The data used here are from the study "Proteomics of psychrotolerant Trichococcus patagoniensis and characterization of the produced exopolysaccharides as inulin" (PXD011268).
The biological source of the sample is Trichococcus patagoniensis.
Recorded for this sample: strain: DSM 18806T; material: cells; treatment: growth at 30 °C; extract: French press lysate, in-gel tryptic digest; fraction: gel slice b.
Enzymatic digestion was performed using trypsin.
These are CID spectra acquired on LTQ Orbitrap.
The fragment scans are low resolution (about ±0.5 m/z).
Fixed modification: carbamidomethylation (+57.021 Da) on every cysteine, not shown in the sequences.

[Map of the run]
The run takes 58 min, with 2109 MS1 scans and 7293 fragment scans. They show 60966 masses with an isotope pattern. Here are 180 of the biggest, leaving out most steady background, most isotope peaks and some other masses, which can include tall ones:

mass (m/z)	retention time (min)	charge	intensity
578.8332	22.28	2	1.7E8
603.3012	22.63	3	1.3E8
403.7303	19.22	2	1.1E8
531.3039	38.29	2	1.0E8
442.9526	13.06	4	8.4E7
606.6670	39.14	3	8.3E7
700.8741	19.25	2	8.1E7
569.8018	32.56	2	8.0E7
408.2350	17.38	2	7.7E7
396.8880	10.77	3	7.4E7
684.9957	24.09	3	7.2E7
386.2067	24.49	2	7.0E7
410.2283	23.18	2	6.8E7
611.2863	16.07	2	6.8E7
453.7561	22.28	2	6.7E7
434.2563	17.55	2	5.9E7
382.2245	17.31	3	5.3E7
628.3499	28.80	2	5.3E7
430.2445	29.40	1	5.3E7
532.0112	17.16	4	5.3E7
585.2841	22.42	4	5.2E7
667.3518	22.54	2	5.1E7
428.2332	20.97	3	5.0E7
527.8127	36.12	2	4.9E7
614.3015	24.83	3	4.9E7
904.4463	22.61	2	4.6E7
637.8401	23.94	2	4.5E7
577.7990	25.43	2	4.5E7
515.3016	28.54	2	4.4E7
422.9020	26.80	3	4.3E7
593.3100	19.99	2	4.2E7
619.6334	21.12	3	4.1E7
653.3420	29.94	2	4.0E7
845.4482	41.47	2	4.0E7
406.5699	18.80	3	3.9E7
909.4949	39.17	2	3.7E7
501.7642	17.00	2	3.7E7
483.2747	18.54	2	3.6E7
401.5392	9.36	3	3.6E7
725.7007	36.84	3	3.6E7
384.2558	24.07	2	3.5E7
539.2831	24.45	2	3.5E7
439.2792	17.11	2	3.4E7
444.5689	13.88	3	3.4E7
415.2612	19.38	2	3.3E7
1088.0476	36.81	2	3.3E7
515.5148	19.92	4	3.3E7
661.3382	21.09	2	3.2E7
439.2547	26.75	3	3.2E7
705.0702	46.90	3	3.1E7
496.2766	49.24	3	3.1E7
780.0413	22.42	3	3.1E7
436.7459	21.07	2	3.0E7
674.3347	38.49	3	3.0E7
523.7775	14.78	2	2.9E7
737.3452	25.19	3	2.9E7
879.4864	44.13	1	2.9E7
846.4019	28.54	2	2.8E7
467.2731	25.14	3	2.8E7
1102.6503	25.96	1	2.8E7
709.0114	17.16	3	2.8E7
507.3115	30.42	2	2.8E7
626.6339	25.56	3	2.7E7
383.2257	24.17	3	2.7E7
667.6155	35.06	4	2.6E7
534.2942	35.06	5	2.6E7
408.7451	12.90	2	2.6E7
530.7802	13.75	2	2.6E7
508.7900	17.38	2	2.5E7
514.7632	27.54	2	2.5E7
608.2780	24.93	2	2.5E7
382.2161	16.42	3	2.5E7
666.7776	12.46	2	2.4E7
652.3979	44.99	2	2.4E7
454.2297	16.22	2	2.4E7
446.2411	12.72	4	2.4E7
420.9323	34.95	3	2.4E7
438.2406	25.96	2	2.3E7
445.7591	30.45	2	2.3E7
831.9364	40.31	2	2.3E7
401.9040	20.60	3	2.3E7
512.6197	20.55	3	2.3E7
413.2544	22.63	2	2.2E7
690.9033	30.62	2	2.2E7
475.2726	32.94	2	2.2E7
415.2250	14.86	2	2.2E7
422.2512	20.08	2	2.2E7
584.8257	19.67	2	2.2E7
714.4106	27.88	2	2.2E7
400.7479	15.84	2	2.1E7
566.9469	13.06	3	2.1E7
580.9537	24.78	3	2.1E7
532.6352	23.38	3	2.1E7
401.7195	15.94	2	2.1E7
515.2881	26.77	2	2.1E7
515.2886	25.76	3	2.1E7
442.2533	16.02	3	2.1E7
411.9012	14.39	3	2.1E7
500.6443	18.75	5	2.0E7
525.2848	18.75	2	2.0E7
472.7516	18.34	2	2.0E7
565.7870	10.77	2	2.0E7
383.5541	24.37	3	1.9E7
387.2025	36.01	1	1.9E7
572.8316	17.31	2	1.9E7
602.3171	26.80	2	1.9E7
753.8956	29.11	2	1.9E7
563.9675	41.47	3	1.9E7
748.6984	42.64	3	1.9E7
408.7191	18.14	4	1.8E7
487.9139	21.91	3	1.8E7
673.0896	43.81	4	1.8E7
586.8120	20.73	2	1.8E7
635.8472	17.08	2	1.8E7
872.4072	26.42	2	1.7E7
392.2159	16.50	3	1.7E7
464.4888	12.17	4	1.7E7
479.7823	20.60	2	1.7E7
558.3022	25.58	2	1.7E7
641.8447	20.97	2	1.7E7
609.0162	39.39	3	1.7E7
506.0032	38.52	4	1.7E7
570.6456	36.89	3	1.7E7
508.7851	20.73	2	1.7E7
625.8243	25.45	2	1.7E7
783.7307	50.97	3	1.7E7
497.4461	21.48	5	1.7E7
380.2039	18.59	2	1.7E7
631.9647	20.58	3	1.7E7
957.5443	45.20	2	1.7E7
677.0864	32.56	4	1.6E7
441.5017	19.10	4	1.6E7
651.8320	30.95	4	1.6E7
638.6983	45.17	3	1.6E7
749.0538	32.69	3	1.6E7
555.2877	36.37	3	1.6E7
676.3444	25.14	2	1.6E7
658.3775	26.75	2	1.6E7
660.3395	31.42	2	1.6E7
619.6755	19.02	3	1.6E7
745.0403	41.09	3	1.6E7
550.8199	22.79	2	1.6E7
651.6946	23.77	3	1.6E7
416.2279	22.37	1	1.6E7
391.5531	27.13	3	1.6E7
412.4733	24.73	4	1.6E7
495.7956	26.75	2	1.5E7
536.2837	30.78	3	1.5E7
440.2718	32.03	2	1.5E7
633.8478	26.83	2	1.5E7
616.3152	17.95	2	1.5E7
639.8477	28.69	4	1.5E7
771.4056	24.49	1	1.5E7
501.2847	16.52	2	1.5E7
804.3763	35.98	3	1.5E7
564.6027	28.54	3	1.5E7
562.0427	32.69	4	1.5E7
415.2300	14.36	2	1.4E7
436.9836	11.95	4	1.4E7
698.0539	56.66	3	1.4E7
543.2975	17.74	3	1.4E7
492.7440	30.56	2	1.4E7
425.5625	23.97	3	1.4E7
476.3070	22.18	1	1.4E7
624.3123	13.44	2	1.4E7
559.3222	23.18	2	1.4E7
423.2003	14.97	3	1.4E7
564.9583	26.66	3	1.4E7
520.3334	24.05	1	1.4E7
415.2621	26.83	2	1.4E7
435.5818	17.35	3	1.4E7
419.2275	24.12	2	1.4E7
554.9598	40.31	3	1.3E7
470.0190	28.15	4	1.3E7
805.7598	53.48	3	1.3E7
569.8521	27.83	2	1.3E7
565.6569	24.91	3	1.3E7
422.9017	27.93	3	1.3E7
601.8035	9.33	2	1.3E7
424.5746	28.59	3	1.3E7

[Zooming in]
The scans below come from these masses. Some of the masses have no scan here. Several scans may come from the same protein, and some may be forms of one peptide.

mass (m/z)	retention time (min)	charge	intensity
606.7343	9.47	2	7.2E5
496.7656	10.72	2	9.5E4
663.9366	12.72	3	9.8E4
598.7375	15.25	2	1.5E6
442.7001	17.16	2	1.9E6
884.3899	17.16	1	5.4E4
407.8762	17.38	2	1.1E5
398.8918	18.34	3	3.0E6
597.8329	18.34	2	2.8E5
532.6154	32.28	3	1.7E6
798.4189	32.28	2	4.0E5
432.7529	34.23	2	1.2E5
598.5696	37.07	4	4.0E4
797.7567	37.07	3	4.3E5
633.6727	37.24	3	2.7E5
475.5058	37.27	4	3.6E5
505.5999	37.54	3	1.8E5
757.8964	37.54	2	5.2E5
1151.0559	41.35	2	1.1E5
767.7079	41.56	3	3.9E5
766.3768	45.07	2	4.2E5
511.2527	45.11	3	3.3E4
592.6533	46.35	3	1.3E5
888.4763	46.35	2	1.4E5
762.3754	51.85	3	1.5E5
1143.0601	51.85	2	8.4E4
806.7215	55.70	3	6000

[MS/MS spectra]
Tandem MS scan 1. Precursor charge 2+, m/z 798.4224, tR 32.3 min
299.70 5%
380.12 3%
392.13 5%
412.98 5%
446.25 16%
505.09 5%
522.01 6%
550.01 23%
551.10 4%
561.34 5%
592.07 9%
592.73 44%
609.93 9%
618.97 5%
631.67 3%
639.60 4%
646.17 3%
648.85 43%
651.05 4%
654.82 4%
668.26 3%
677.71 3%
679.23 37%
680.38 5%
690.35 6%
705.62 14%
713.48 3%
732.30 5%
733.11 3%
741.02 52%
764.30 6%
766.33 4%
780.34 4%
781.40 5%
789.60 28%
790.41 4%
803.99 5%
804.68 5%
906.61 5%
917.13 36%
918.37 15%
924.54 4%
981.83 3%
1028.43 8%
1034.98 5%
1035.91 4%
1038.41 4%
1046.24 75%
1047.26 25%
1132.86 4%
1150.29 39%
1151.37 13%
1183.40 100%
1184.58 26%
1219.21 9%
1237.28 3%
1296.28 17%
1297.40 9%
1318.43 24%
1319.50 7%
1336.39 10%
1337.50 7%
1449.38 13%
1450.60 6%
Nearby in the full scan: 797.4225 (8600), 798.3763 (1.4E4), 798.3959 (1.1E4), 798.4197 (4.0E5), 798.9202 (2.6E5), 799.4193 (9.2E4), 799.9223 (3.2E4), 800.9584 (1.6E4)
What it could be: {"DAILHEINEDSVIK": 0.99}
From: Ribonuclease J (rnj, A0A2T5IRA8)
What each peak is:
y10+ 1183.40
y9+ 1046.24
y13++ 741.02
y10++ 592.73
y11++ 648.85
b10+ 1150.29
b6+ 679.23
y8+ 917.13
y10+ M+1 1184.58
y9+ M+1 1047.26
b12-H2O+ 1318.43
b5+ 550.01
y11+ 1296.28
y4+ 446.25
y12++ 705.62
b13+ 1449.38
b10+ M+1 1151.37
b12+ 1336.39
y11+ M+1 1297.40
b11-H2O+ 1219.21
b12+ M+1 1337.50
a5+ 522.01
b4+ 412.98
b6+ M+1 680.38
a6+ 651.05
b5+ M+1 551.10
b11+ 1237.28

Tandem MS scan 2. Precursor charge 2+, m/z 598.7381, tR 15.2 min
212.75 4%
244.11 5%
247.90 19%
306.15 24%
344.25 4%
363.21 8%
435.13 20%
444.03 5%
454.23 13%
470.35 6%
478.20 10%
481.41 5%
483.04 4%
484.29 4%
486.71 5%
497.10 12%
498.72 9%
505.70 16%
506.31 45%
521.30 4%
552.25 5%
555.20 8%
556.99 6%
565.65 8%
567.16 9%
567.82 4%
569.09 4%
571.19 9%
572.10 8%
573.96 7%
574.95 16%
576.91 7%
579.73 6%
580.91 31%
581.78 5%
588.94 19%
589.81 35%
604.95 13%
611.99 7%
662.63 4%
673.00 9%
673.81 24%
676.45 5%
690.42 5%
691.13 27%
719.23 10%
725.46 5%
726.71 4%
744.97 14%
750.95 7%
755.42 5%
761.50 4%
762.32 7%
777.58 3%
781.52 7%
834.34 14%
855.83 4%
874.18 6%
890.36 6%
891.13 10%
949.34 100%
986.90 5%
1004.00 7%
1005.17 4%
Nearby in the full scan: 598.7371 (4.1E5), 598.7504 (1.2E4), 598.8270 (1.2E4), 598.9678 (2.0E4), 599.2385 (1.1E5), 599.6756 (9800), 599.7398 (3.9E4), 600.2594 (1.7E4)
What it could be: {"SCDDNVAEMR": 0.99}
From: Aminotransferase (C8U37_103100, A0A2T5IPG3)
What each peak is:
y8+ 949.34
y4+ 506.31
parent-H2O++ 589.81
b6+ 691.13
y2+ 306.15
y3+ 435.13
b2+ 247.90
b5-NH3+ 574.95
y7+ 834.34
b8+ 891.13
b4+ 478.20
y6+ 719.23
y9++ 555.20
b3+ 363.21
b5-H2O+ 573.96
b7+ 762.32
b8-NH3+ 874.18

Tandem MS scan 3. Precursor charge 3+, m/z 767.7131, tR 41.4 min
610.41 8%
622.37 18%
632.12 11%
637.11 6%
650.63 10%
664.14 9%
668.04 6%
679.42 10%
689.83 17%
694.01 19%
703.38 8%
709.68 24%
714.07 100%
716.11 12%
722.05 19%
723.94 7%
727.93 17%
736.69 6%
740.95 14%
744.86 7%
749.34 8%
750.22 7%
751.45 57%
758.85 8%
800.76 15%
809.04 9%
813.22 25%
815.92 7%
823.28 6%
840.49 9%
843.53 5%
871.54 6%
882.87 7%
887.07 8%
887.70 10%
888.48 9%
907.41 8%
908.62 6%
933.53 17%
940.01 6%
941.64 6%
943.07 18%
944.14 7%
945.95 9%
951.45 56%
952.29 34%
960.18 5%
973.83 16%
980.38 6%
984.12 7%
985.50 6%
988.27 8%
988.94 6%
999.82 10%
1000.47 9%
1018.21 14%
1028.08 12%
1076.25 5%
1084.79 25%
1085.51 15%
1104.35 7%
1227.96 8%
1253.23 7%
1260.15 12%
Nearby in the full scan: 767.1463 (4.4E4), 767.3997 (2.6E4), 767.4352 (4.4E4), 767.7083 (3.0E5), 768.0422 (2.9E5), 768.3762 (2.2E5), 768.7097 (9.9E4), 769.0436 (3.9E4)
What it could be: {"HNTVVASDEM[Oxidation]QQSVETILGLN": 0.90}
From: Threonine synthase (C8U37_11926, A0A2T5IDU3)
What each peak is:
b6+ 622.37
b20++ 1085.51
b18++ 1000.47
y8-H2O+ 840.49
b16++ 887.07

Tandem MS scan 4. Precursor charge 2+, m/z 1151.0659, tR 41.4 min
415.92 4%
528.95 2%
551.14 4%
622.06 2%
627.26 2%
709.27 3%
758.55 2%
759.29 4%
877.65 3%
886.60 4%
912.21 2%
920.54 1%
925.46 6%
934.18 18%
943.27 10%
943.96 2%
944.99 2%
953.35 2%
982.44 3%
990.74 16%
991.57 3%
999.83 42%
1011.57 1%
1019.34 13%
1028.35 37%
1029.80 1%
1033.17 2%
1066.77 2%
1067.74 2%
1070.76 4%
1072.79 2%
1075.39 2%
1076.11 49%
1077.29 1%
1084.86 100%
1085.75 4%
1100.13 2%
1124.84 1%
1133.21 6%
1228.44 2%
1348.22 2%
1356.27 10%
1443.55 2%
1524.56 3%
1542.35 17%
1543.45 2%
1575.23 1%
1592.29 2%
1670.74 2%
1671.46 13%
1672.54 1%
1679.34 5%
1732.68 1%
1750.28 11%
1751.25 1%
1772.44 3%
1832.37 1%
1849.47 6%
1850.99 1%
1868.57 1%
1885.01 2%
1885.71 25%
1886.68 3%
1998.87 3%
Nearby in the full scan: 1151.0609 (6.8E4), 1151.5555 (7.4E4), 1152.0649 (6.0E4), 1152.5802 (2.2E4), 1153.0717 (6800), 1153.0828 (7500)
What it could be: {"HNTVVASDEM[Oxidation]QQSVETILGLN": 0.99}
From: Threonine synthase (C8U37_11926, A0A2T5IDU3)
What each peak is:
b20++ 1084.86
b18++ 999.83
b19++ 1028.35
b17+ 1885.71
b17-H2O++ 934.18
b14+ 1542.35
b18-H2O++ 990.74
b15+ 1671.46
b19-H2O++ 1019.34
b12+ 1356.27
b17++ 943.27
y17+ 1849.47
y15+ 1679.34
b5+ 551.14
y4+ 415.92
b16++ 886.60
y7+ 759.29
b7+ 709.27
b16+ 1772.44
b18+ 1998.87
b14-H2O+ 1524.56
b17+ M+1 1886.68
y14+ 1592.29
b14+ M+1 1543.45
b10+ 1100.13
b15+ M+1 1672.54

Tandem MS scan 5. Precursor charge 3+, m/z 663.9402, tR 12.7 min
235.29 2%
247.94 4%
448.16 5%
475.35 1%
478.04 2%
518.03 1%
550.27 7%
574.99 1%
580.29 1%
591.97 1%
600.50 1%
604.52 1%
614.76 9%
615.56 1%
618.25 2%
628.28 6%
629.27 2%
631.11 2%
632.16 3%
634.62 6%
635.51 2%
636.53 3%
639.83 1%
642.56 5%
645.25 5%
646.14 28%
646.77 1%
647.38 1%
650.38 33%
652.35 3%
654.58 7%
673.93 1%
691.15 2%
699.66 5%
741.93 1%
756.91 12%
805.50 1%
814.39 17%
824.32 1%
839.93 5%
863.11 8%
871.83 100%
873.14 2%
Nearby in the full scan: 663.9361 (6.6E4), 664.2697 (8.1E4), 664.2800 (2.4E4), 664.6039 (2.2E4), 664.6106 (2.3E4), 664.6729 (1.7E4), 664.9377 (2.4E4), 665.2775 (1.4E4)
What it could be: {"SCDDNVAEM[Oxidation]RESYNQR": 0.99}
From: Aminotransferase (C8U37_103100, A0A2T5IPG3)
What each peak is:
y14++ 871.83
y10++ 650.38
y13++ 814.39
y12++ 756.91
y9++ 614.76
y8++ 550.27
y11++ 699.66
b2+ 247.94

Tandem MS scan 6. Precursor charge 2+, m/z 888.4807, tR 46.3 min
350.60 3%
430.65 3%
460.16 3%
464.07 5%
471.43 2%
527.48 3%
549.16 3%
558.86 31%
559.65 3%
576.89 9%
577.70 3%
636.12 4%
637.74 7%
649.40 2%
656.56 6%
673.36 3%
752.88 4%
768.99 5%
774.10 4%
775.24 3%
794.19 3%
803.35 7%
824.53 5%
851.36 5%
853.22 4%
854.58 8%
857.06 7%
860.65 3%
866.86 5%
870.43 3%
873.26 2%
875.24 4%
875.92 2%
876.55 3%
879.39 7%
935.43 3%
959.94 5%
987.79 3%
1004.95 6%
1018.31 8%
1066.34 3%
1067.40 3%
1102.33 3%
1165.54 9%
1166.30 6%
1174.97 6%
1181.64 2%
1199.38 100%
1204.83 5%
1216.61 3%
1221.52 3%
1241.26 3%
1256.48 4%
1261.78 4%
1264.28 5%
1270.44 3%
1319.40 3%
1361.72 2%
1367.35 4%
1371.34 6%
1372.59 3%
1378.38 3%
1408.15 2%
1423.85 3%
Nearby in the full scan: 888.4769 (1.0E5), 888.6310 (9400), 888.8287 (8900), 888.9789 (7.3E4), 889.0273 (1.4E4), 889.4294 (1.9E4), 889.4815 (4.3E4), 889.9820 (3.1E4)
What it could be: {"LGYATAPPIIMEQMIK": 0.85, "something else": 0.15}
From: Aminotransferase (C8U37_103100, A0A2T5IPG3)
What each peak is:
y10+ 1199.38
b6-H2O+ 558.86
b6+ 576.89
y12+ 1371.34
b13-H2O+ 1367.35
b6+ M+1 577.70
y9+ 1102.33
y11+ 1270.44

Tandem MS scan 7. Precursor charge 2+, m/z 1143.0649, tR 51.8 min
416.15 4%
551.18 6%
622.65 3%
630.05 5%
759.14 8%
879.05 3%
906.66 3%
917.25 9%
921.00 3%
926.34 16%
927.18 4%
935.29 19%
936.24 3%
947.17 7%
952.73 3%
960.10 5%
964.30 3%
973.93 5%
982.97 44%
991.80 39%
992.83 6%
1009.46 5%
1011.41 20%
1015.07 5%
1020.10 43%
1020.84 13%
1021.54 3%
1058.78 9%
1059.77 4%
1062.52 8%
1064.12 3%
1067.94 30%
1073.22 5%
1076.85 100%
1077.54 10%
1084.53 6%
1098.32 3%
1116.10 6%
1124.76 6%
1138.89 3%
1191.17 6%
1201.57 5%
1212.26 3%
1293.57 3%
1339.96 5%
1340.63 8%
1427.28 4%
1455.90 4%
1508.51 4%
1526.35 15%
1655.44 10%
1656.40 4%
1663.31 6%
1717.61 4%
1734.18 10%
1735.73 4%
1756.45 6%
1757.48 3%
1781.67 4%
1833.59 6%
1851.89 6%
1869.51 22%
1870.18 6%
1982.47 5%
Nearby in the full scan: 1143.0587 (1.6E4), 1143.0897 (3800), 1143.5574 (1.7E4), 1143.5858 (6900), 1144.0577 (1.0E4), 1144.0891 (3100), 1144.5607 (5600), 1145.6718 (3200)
Compared with scan 4, this peptide measures about 16.00 Da lighter. Recurring here: that scan's b5+, y4+ and y7+. Shifted by that mass: scan 4's b12+ to 1340.63, b14+ to 1526.35, b15+ to 1655.44, b16+ to 1756.45, b17+ to 1869.51.
What it could be: {"HNTVVASDEMQQSVETILGLN": 0.99}
From: Threonine synthase (C8U37_11926, A0A2T5IDU3)
What each peak is:
b20++ 1076.85
b18-H2O++ 982.97
b19++ 1020.10
b18++ 991.80
b20-H2O++ 1067.94
b17+ 1869.51
b19-H2O++ 1011.41
b9-H2O+ or b17++ 935.29
b17-H2O++ 926.34
b14+ 1526.35
b15+ 1655.44
b12+ 1340.63
y7+ 759.14
b5+ 551.18
y17+ 1833.59
b16+ 1756.45
y11+ 1201.57
y10+ 1073.22
y6+ 630.05
b13+ 1427.28
y4+ 416.15
b14-H2O+ 1508.51
b15+ M+1 1656.40
y16-NH3+ 1717.61
b16+ M+1 1757.48
b11+ 1212.26

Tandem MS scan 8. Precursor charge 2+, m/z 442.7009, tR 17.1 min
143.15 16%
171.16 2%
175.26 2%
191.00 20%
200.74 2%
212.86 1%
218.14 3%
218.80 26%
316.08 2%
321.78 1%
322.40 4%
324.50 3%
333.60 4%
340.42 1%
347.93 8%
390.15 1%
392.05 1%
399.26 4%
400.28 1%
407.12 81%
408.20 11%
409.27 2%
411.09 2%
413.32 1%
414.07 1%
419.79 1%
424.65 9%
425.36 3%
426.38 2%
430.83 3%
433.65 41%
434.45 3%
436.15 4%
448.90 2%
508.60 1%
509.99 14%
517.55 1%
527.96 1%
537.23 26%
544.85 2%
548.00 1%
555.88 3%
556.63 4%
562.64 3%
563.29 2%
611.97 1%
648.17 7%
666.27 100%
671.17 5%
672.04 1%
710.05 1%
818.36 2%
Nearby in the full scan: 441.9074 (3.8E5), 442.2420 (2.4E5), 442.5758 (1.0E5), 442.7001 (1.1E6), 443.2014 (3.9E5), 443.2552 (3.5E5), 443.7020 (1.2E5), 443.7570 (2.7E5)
What it could be: {"SMETNFR": 0.99}
From: Ribonuclease J (rnj, A0A2T5IRA8)
What each peak is:
y5+ 666.27
parent-H2O++ 433.65
b2+ 218.80
y4+ 537.23
a2+ 191.00
b3+ 347.93
y5-H2O+ 648.17
y3+ 436.15
y6++ 399.26
y5++ 333.60

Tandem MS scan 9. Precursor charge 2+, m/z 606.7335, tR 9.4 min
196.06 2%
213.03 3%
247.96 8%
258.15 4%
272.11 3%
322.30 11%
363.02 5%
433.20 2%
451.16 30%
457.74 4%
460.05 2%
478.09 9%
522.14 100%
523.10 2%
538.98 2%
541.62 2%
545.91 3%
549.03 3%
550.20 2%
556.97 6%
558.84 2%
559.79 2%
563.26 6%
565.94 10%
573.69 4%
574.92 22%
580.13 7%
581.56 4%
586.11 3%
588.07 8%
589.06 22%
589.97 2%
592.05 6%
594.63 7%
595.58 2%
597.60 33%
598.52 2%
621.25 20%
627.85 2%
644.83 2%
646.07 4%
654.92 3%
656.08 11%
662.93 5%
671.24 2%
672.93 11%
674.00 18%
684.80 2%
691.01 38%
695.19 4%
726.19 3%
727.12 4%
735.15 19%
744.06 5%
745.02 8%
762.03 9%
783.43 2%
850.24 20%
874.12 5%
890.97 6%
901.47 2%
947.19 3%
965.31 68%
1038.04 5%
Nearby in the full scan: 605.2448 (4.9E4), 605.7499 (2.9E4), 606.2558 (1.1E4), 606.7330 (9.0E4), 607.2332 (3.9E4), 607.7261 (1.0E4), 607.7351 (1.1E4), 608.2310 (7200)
Relative to scan 2, this peptide measures about 15.99 Da heavier. Recurring here: that scan's b2+, b3+, b4+, b6+ and b7+. Shifted by that mass: scan 2's y2+ to 322.30, y3+ to 451.16, y4+ to 522.14, y6+ to 735.15, y7+ to 850.24.
What it could be: {"SCDDNVAEM[Oxidation]R": 0.99}
From: Aminotransferase (C8U37_103100, A0A2T5IPG3)
What each peak is:
y4+ 522.14
y8+ 965.31
b6+ 691.01
parent-H2O++ 597.60
y3+ 451.16
b5-NH3+ 574.92
y7+ 850.24
y5+ 621.25
y6+ 735.15
b6-NH3+ 674.00
y2+ 322.30
b6-H2O+ 672.93
b7+ 762.03
b4+ 478.09
b2+ 247.96
b7-NH3+ 745.02
b5+ 592.05
y9++ 563.26
b8-NH3+ 874.12
b7-H2O+ 744.06
b3+ 363.02
y8-H2O+ 947.19
b4-H2O+ 460.05
y4+ M+1 523.10

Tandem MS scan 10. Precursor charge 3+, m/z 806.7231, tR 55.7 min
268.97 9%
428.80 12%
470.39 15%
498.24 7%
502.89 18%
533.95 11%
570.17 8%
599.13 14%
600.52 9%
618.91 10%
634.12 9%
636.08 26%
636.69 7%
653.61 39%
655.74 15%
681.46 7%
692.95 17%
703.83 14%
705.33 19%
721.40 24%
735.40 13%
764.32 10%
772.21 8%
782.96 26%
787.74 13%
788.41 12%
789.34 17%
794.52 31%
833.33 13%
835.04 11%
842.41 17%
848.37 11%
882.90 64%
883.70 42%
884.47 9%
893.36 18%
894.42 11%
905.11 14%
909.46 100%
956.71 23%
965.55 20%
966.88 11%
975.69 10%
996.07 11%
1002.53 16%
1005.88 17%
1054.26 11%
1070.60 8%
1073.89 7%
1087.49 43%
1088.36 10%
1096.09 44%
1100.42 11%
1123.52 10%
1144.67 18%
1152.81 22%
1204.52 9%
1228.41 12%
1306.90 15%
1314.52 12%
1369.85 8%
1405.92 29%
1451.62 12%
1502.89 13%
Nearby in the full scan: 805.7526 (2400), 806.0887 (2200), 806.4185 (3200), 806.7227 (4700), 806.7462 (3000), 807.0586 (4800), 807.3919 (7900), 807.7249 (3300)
What it could be: {"LLYLMADESAEAVQTFM[Oxidation]NDLK": 0.90}
From: Threonine synthase (C8U37_11926, A0A2T5IDU3)
What each peak is:
b16-H2O++ 882.90
y19++ 1096.09
y19-H2O++ 1087.49
y5+ 636.08
y6+ 782.96
y20++ 1152.81
b17++ 965.55
b6+ 705.33
b4+ 502.89
y18-H2O++ 1005.88
b13++ 703.83
y13++ 735.40
b11++ or y5-NH3+ 618.91
b5+ 634.12

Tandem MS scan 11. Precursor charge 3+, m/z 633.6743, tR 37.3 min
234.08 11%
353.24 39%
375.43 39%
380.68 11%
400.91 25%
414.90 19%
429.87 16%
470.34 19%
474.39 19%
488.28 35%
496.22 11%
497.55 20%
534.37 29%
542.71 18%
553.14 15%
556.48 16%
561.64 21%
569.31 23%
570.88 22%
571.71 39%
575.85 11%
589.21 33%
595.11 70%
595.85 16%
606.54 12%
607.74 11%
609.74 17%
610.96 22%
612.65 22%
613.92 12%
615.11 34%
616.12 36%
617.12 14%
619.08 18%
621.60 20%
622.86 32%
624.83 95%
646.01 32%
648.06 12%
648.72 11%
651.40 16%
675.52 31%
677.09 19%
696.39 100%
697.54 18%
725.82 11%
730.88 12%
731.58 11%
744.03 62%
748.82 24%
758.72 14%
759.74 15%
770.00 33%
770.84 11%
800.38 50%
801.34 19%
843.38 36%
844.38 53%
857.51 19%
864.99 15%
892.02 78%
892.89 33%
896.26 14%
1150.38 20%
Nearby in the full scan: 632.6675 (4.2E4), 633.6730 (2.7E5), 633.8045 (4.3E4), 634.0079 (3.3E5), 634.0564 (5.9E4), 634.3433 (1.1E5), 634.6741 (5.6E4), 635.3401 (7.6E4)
Relative to scan 1, the neutral mass is about 303.17 Da heavier. Shared peaks include that scan's b10+. Moved by the same mass, divided by the ion's charge: that scan's y10++ to 744.03 (y12++ here), y11++ to 800.38 (y13++ here).
What it could be: {"DAILHEINEDSVIKFR": 0.99}
From: Ribonuclease J (rnj, A0A2T5IRA8)
What each peak is:
y12++ 744.03
y13++ 800.38
y14+++ 571.71
y6++ 375.43
y11++ 675.52
b10+ 1150.38
y8++ 497.55
b13++ 725.82
b10++ or b15+++ 575.85

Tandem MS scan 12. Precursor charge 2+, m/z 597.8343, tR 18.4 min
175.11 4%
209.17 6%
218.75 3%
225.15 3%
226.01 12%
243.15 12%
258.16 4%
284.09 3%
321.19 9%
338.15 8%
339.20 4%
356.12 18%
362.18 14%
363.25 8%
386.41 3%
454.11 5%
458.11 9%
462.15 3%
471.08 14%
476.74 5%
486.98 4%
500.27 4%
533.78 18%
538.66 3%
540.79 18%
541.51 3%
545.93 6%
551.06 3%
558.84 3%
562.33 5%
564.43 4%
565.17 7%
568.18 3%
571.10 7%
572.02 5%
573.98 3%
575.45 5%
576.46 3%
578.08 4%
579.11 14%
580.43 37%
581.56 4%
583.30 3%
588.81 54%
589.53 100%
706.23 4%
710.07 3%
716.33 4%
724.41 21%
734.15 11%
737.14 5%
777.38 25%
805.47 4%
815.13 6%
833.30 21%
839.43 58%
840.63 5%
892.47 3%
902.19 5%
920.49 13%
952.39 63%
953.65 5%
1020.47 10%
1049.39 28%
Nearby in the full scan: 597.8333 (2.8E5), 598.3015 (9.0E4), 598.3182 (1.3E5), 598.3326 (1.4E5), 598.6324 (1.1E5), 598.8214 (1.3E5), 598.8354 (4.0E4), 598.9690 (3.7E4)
What it could be: {"NKLDEHGLLR": 0.99}
From: Ribonuclease J (rnj, A0A2T5IRA8)
What each peak is:
y8+ 952.39
y7+ 839.43
parent-H2O++ 588.81
b7-NH3+ 777.38
y6+ 724.41
b3+ 356.12
y9++ 540.79
b4+ 471.08
b2-NH3+ 226.01
b2+ 243.15
b9+ 1020.47
y4+ 458.11
b3-H2O+ 338.15
b6+ 737.14
b4-NH3+ 454.11
y8++ 476.74
y6-H2O+ 706.23
y1+ 175.11
b2-H2O+ 225.15
b5-NH3+ 583.30

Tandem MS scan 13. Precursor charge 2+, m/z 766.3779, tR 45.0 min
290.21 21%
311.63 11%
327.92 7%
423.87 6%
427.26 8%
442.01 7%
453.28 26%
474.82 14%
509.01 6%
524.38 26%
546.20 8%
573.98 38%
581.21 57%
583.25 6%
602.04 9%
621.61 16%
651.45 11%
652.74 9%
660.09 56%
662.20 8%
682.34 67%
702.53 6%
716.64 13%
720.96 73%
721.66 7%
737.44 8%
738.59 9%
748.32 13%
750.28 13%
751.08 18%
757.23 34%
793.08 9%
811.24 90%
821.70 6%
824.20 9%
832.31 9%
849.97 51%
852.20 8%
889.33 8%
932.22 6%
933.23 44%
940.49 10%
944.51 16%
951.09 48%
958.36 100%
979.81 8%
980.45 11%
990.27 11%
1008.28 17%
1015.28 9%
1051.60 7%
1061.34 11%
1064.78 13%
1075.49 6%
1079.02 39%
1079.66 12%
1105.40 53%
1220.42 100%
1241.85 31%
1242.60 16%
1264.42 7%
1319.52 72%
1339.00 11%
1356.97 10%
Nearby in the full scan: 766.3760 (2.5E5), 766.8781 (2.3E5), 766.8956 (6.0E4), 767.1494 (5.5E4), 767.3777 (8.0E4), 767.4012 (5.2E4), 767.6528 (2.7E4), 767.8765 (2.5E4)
What it could be: {"VLVDFFETGAYDR": 0.99}
From: Threonine synthase (C8U37_11926, A0A2T5IDU3)
What each peak is:
y10+ 1220.42
y8+ 958.36
y7+ 811.24
y11+ 1319.52
y6+ 682.34
y5+ 581.21
y11++ 660.09
y9+ 1105.40
b5+ 573.98
parent-H2O++ 757.23
y3+ 453.28
y4+ 524.38
y2+ 290.21
b9+ 1008.28
b11+ 1242.60
y12++ 716.64
b10+ 1079.66
b9-H2O+ 990.27
y11-H2O++ 651.45
a9+ 980.45
b10-H2O+ 1061.34
b7-H2O+ 832.31
a5+ 546.20
b4+ 427.26
a10+ 1051.60

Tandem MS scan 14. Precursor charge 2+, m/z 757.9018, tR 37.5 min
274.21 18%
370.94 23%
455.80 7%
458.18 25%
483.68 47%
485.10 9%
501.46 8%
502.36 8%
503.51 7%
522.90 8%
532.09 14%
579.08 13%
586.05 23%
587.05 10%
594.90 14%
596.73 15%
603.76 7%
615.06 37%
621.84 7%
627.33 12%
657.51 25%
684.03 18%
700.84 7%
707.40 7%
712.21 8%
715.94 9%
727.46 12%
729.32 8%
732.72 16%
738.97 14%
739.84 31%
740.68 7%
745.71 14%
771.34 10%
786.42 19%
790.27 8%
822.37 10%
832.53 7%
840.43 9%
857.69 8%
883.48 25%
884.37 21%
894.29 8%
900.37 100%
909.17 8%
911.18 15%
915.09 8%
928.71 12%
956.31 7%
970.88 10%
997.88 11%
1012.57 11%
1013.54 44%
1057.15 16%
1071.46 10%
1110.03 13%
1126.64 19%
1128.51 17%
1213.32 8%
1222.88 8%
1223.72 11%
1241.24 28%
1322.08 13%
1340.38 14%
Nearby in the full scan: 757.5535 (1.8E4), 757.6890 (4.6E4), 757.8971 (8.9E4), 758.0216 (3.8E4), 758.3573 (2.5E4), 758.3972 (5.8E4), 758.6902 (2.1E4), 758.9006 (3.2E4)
What it could be: {"ESGDLINEAQAIVR": 0.99}
From: Ribonuclease J (rnj, A0A2T5IRA8)
What each peak is:
y8+ 900.37
y9+ 1013.54
b6+ 615.06
y6+ 657.51
y4+ 458.18
y5+ 586.05
b4-H2O+ 370.94
y10+ 1126.64
y7+ 786.42
y2+ 274.21
b11+ 1128.51
b9-H2O+ 911.18
b13+ 1340.38
y5+ M+1 587.05
b7+ 729.32
b7-NH3+ 712.21

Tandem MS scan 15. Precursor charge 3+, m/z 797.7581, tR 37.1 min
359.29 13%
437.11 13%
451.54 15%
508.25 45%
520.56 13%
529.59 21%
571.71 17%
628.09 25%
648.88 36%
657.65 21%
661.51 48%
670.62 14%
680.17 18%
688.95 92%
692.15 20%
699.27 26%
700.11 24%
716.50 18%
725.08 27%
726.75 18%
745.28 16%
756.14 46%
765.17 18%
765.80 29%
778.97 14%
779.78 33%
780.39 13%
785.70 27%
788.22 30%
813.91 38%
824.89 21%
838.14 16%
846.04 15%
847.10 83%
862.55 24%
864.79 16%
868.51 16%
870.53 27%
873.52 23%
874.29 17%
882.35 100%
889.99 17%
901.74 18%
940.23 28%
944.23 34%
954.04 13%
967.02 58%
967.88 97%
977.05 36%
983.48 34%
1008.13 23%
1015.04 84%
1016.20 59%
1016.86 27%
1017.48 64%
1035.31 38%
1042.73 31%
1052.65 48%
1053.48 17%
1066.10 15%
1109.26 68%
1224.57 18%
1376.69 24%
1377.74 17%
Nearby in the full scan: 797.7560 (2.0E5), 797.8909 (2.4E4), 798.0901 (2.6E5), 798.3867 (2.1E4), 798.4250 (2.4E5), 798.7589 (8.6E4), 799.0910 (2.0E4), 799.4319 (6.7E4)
What it could be: {"IHQFSIM[Oxidation]AAPTTSQYAGIVALR": 0.99}
From: Aminotransferase (C8U37_103100, A0A2T5IPG3)
What each peak is:
b16++ 882.35
b18++ 967.88
y13++ 688.95
b15++ 847.10
b21++ 1109.26
b19++ 1017.48
b20++ 1052.65
b9++ or b4-H2O+ 508.25
b12-H2O++ 648.88
b8+ 944.23
b14++ 765.80
y7+ 699.27
y13+ 1376.69
y8+ 862.55
b19-H2O++ 1008.13
b7+ 873.52
y17++ 889.99
y13+ M+1 1377.74
b15-H2O++ 838.14
y3+ 359.29

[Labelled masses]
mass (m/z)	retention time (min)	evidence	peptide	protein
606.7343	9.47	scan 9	SCDDNVAEM[Oxidation]R	Aminotransferase (A0A2T5IPG3)
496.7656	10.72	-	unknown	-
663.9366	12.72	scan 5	SCDDNVAEM[Oxidation]RESYNQR	Aminotransferase (A0A2T5IPG3)
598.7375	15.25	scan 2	SCDDNVAEMR	Aminotransferase (A0A2T5IPG3)
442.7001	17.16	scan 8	SMETNFR	rnj
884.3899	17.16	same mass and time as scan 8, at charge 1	SMETNFR	rnj
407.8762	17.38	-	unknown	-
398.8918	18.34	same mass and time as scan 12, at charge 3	NKLDEHGLLR	rnj
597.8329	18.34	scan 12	NKLDEHGLLR	rnj
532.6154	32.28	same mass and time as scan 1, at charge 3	DAILHEINEDSVIK	rnj
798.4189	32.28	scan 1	DAILHEINEDSVIK	rnj
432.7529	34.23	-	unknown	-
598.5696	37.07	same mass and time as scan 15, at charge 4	IHQFSIM[Oxidation]AAPTTSQYAGIVALR	Aminotransferase (A0A2T5IPG3)
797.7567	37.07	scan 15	IHQFSIM[Oxidation]AAPTTSQYAGIVALR	Aminotransferase (A0A2T5IPG3)
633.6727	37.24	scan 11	DAILHEINEDSVIKFR	rnj
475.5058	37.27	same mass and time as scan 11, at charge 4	DAILHEINEDSVIKFR	rnj
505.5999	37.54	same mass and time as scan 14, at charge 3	ESGDLINEAQAIVR	rnj
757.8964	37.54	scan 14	ESGDLINEAQAIVR	rnj
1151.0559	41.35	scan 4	HNTVVASDEM[Oxidation]QQSVETILGLN	Threonine synthase (A0A2T5IDU3)
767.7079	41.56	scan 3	HNTVVASDEM[Oxidation]QQSVETILGLN	Threonine synthase (A0A2T5IDU3)
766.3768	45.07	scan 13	VLVDFFETGAYDR	Threonine synthase (A0A2T5IDU3)
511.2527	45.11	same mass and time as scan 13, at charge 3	VLVDFFETGAYDR	Threonine synthase (A0A2T5IDU3)
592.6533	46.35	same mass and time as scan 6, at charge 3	LGYATAPPIIMEQMIK	Aminotransferase (A0A2T5IPG3)
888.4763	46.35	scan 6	LGYATAPPIIMEQMIK	Aminotransferase (A0A2T5IPG3)
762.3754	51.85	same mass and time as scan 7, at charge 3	HNTVVASDEMQQSVETILGLN	Threonine synthase (A0A2T5IDU3)
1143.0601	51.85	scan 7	HNTVVASDEMQQSVETILGLN	Threonine synthase (A0A2T5IDU3)
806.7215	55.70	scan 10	LLYLMADESAEAVQTFM[Oxidation]NDLK	Threonine synthase (A0A2T5IDU3)

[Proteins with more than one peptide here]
- Scans 1, 8, 11, 12 and 14: 5 peptides of Ribonuclease J (rnj, A0A2T5IRA8). These scans cover residues 107-132, 260-266 and 498-511 of its 558 residues.
- Scans 2, 5, 6, 9 and 15: 4 peptides of Aminotransferase (C8U37_103100, A0A2T5IPG3). These scans cover residues 243-296 of its 393 residues.
- Scans 3, 4, 7, 10 and 13: 3 peptides of Threonine synthase (C8U37_11926, A0A2T5IDU3). These scans cover residues 296-308, 331-351 and 475-495 of its 495 residues.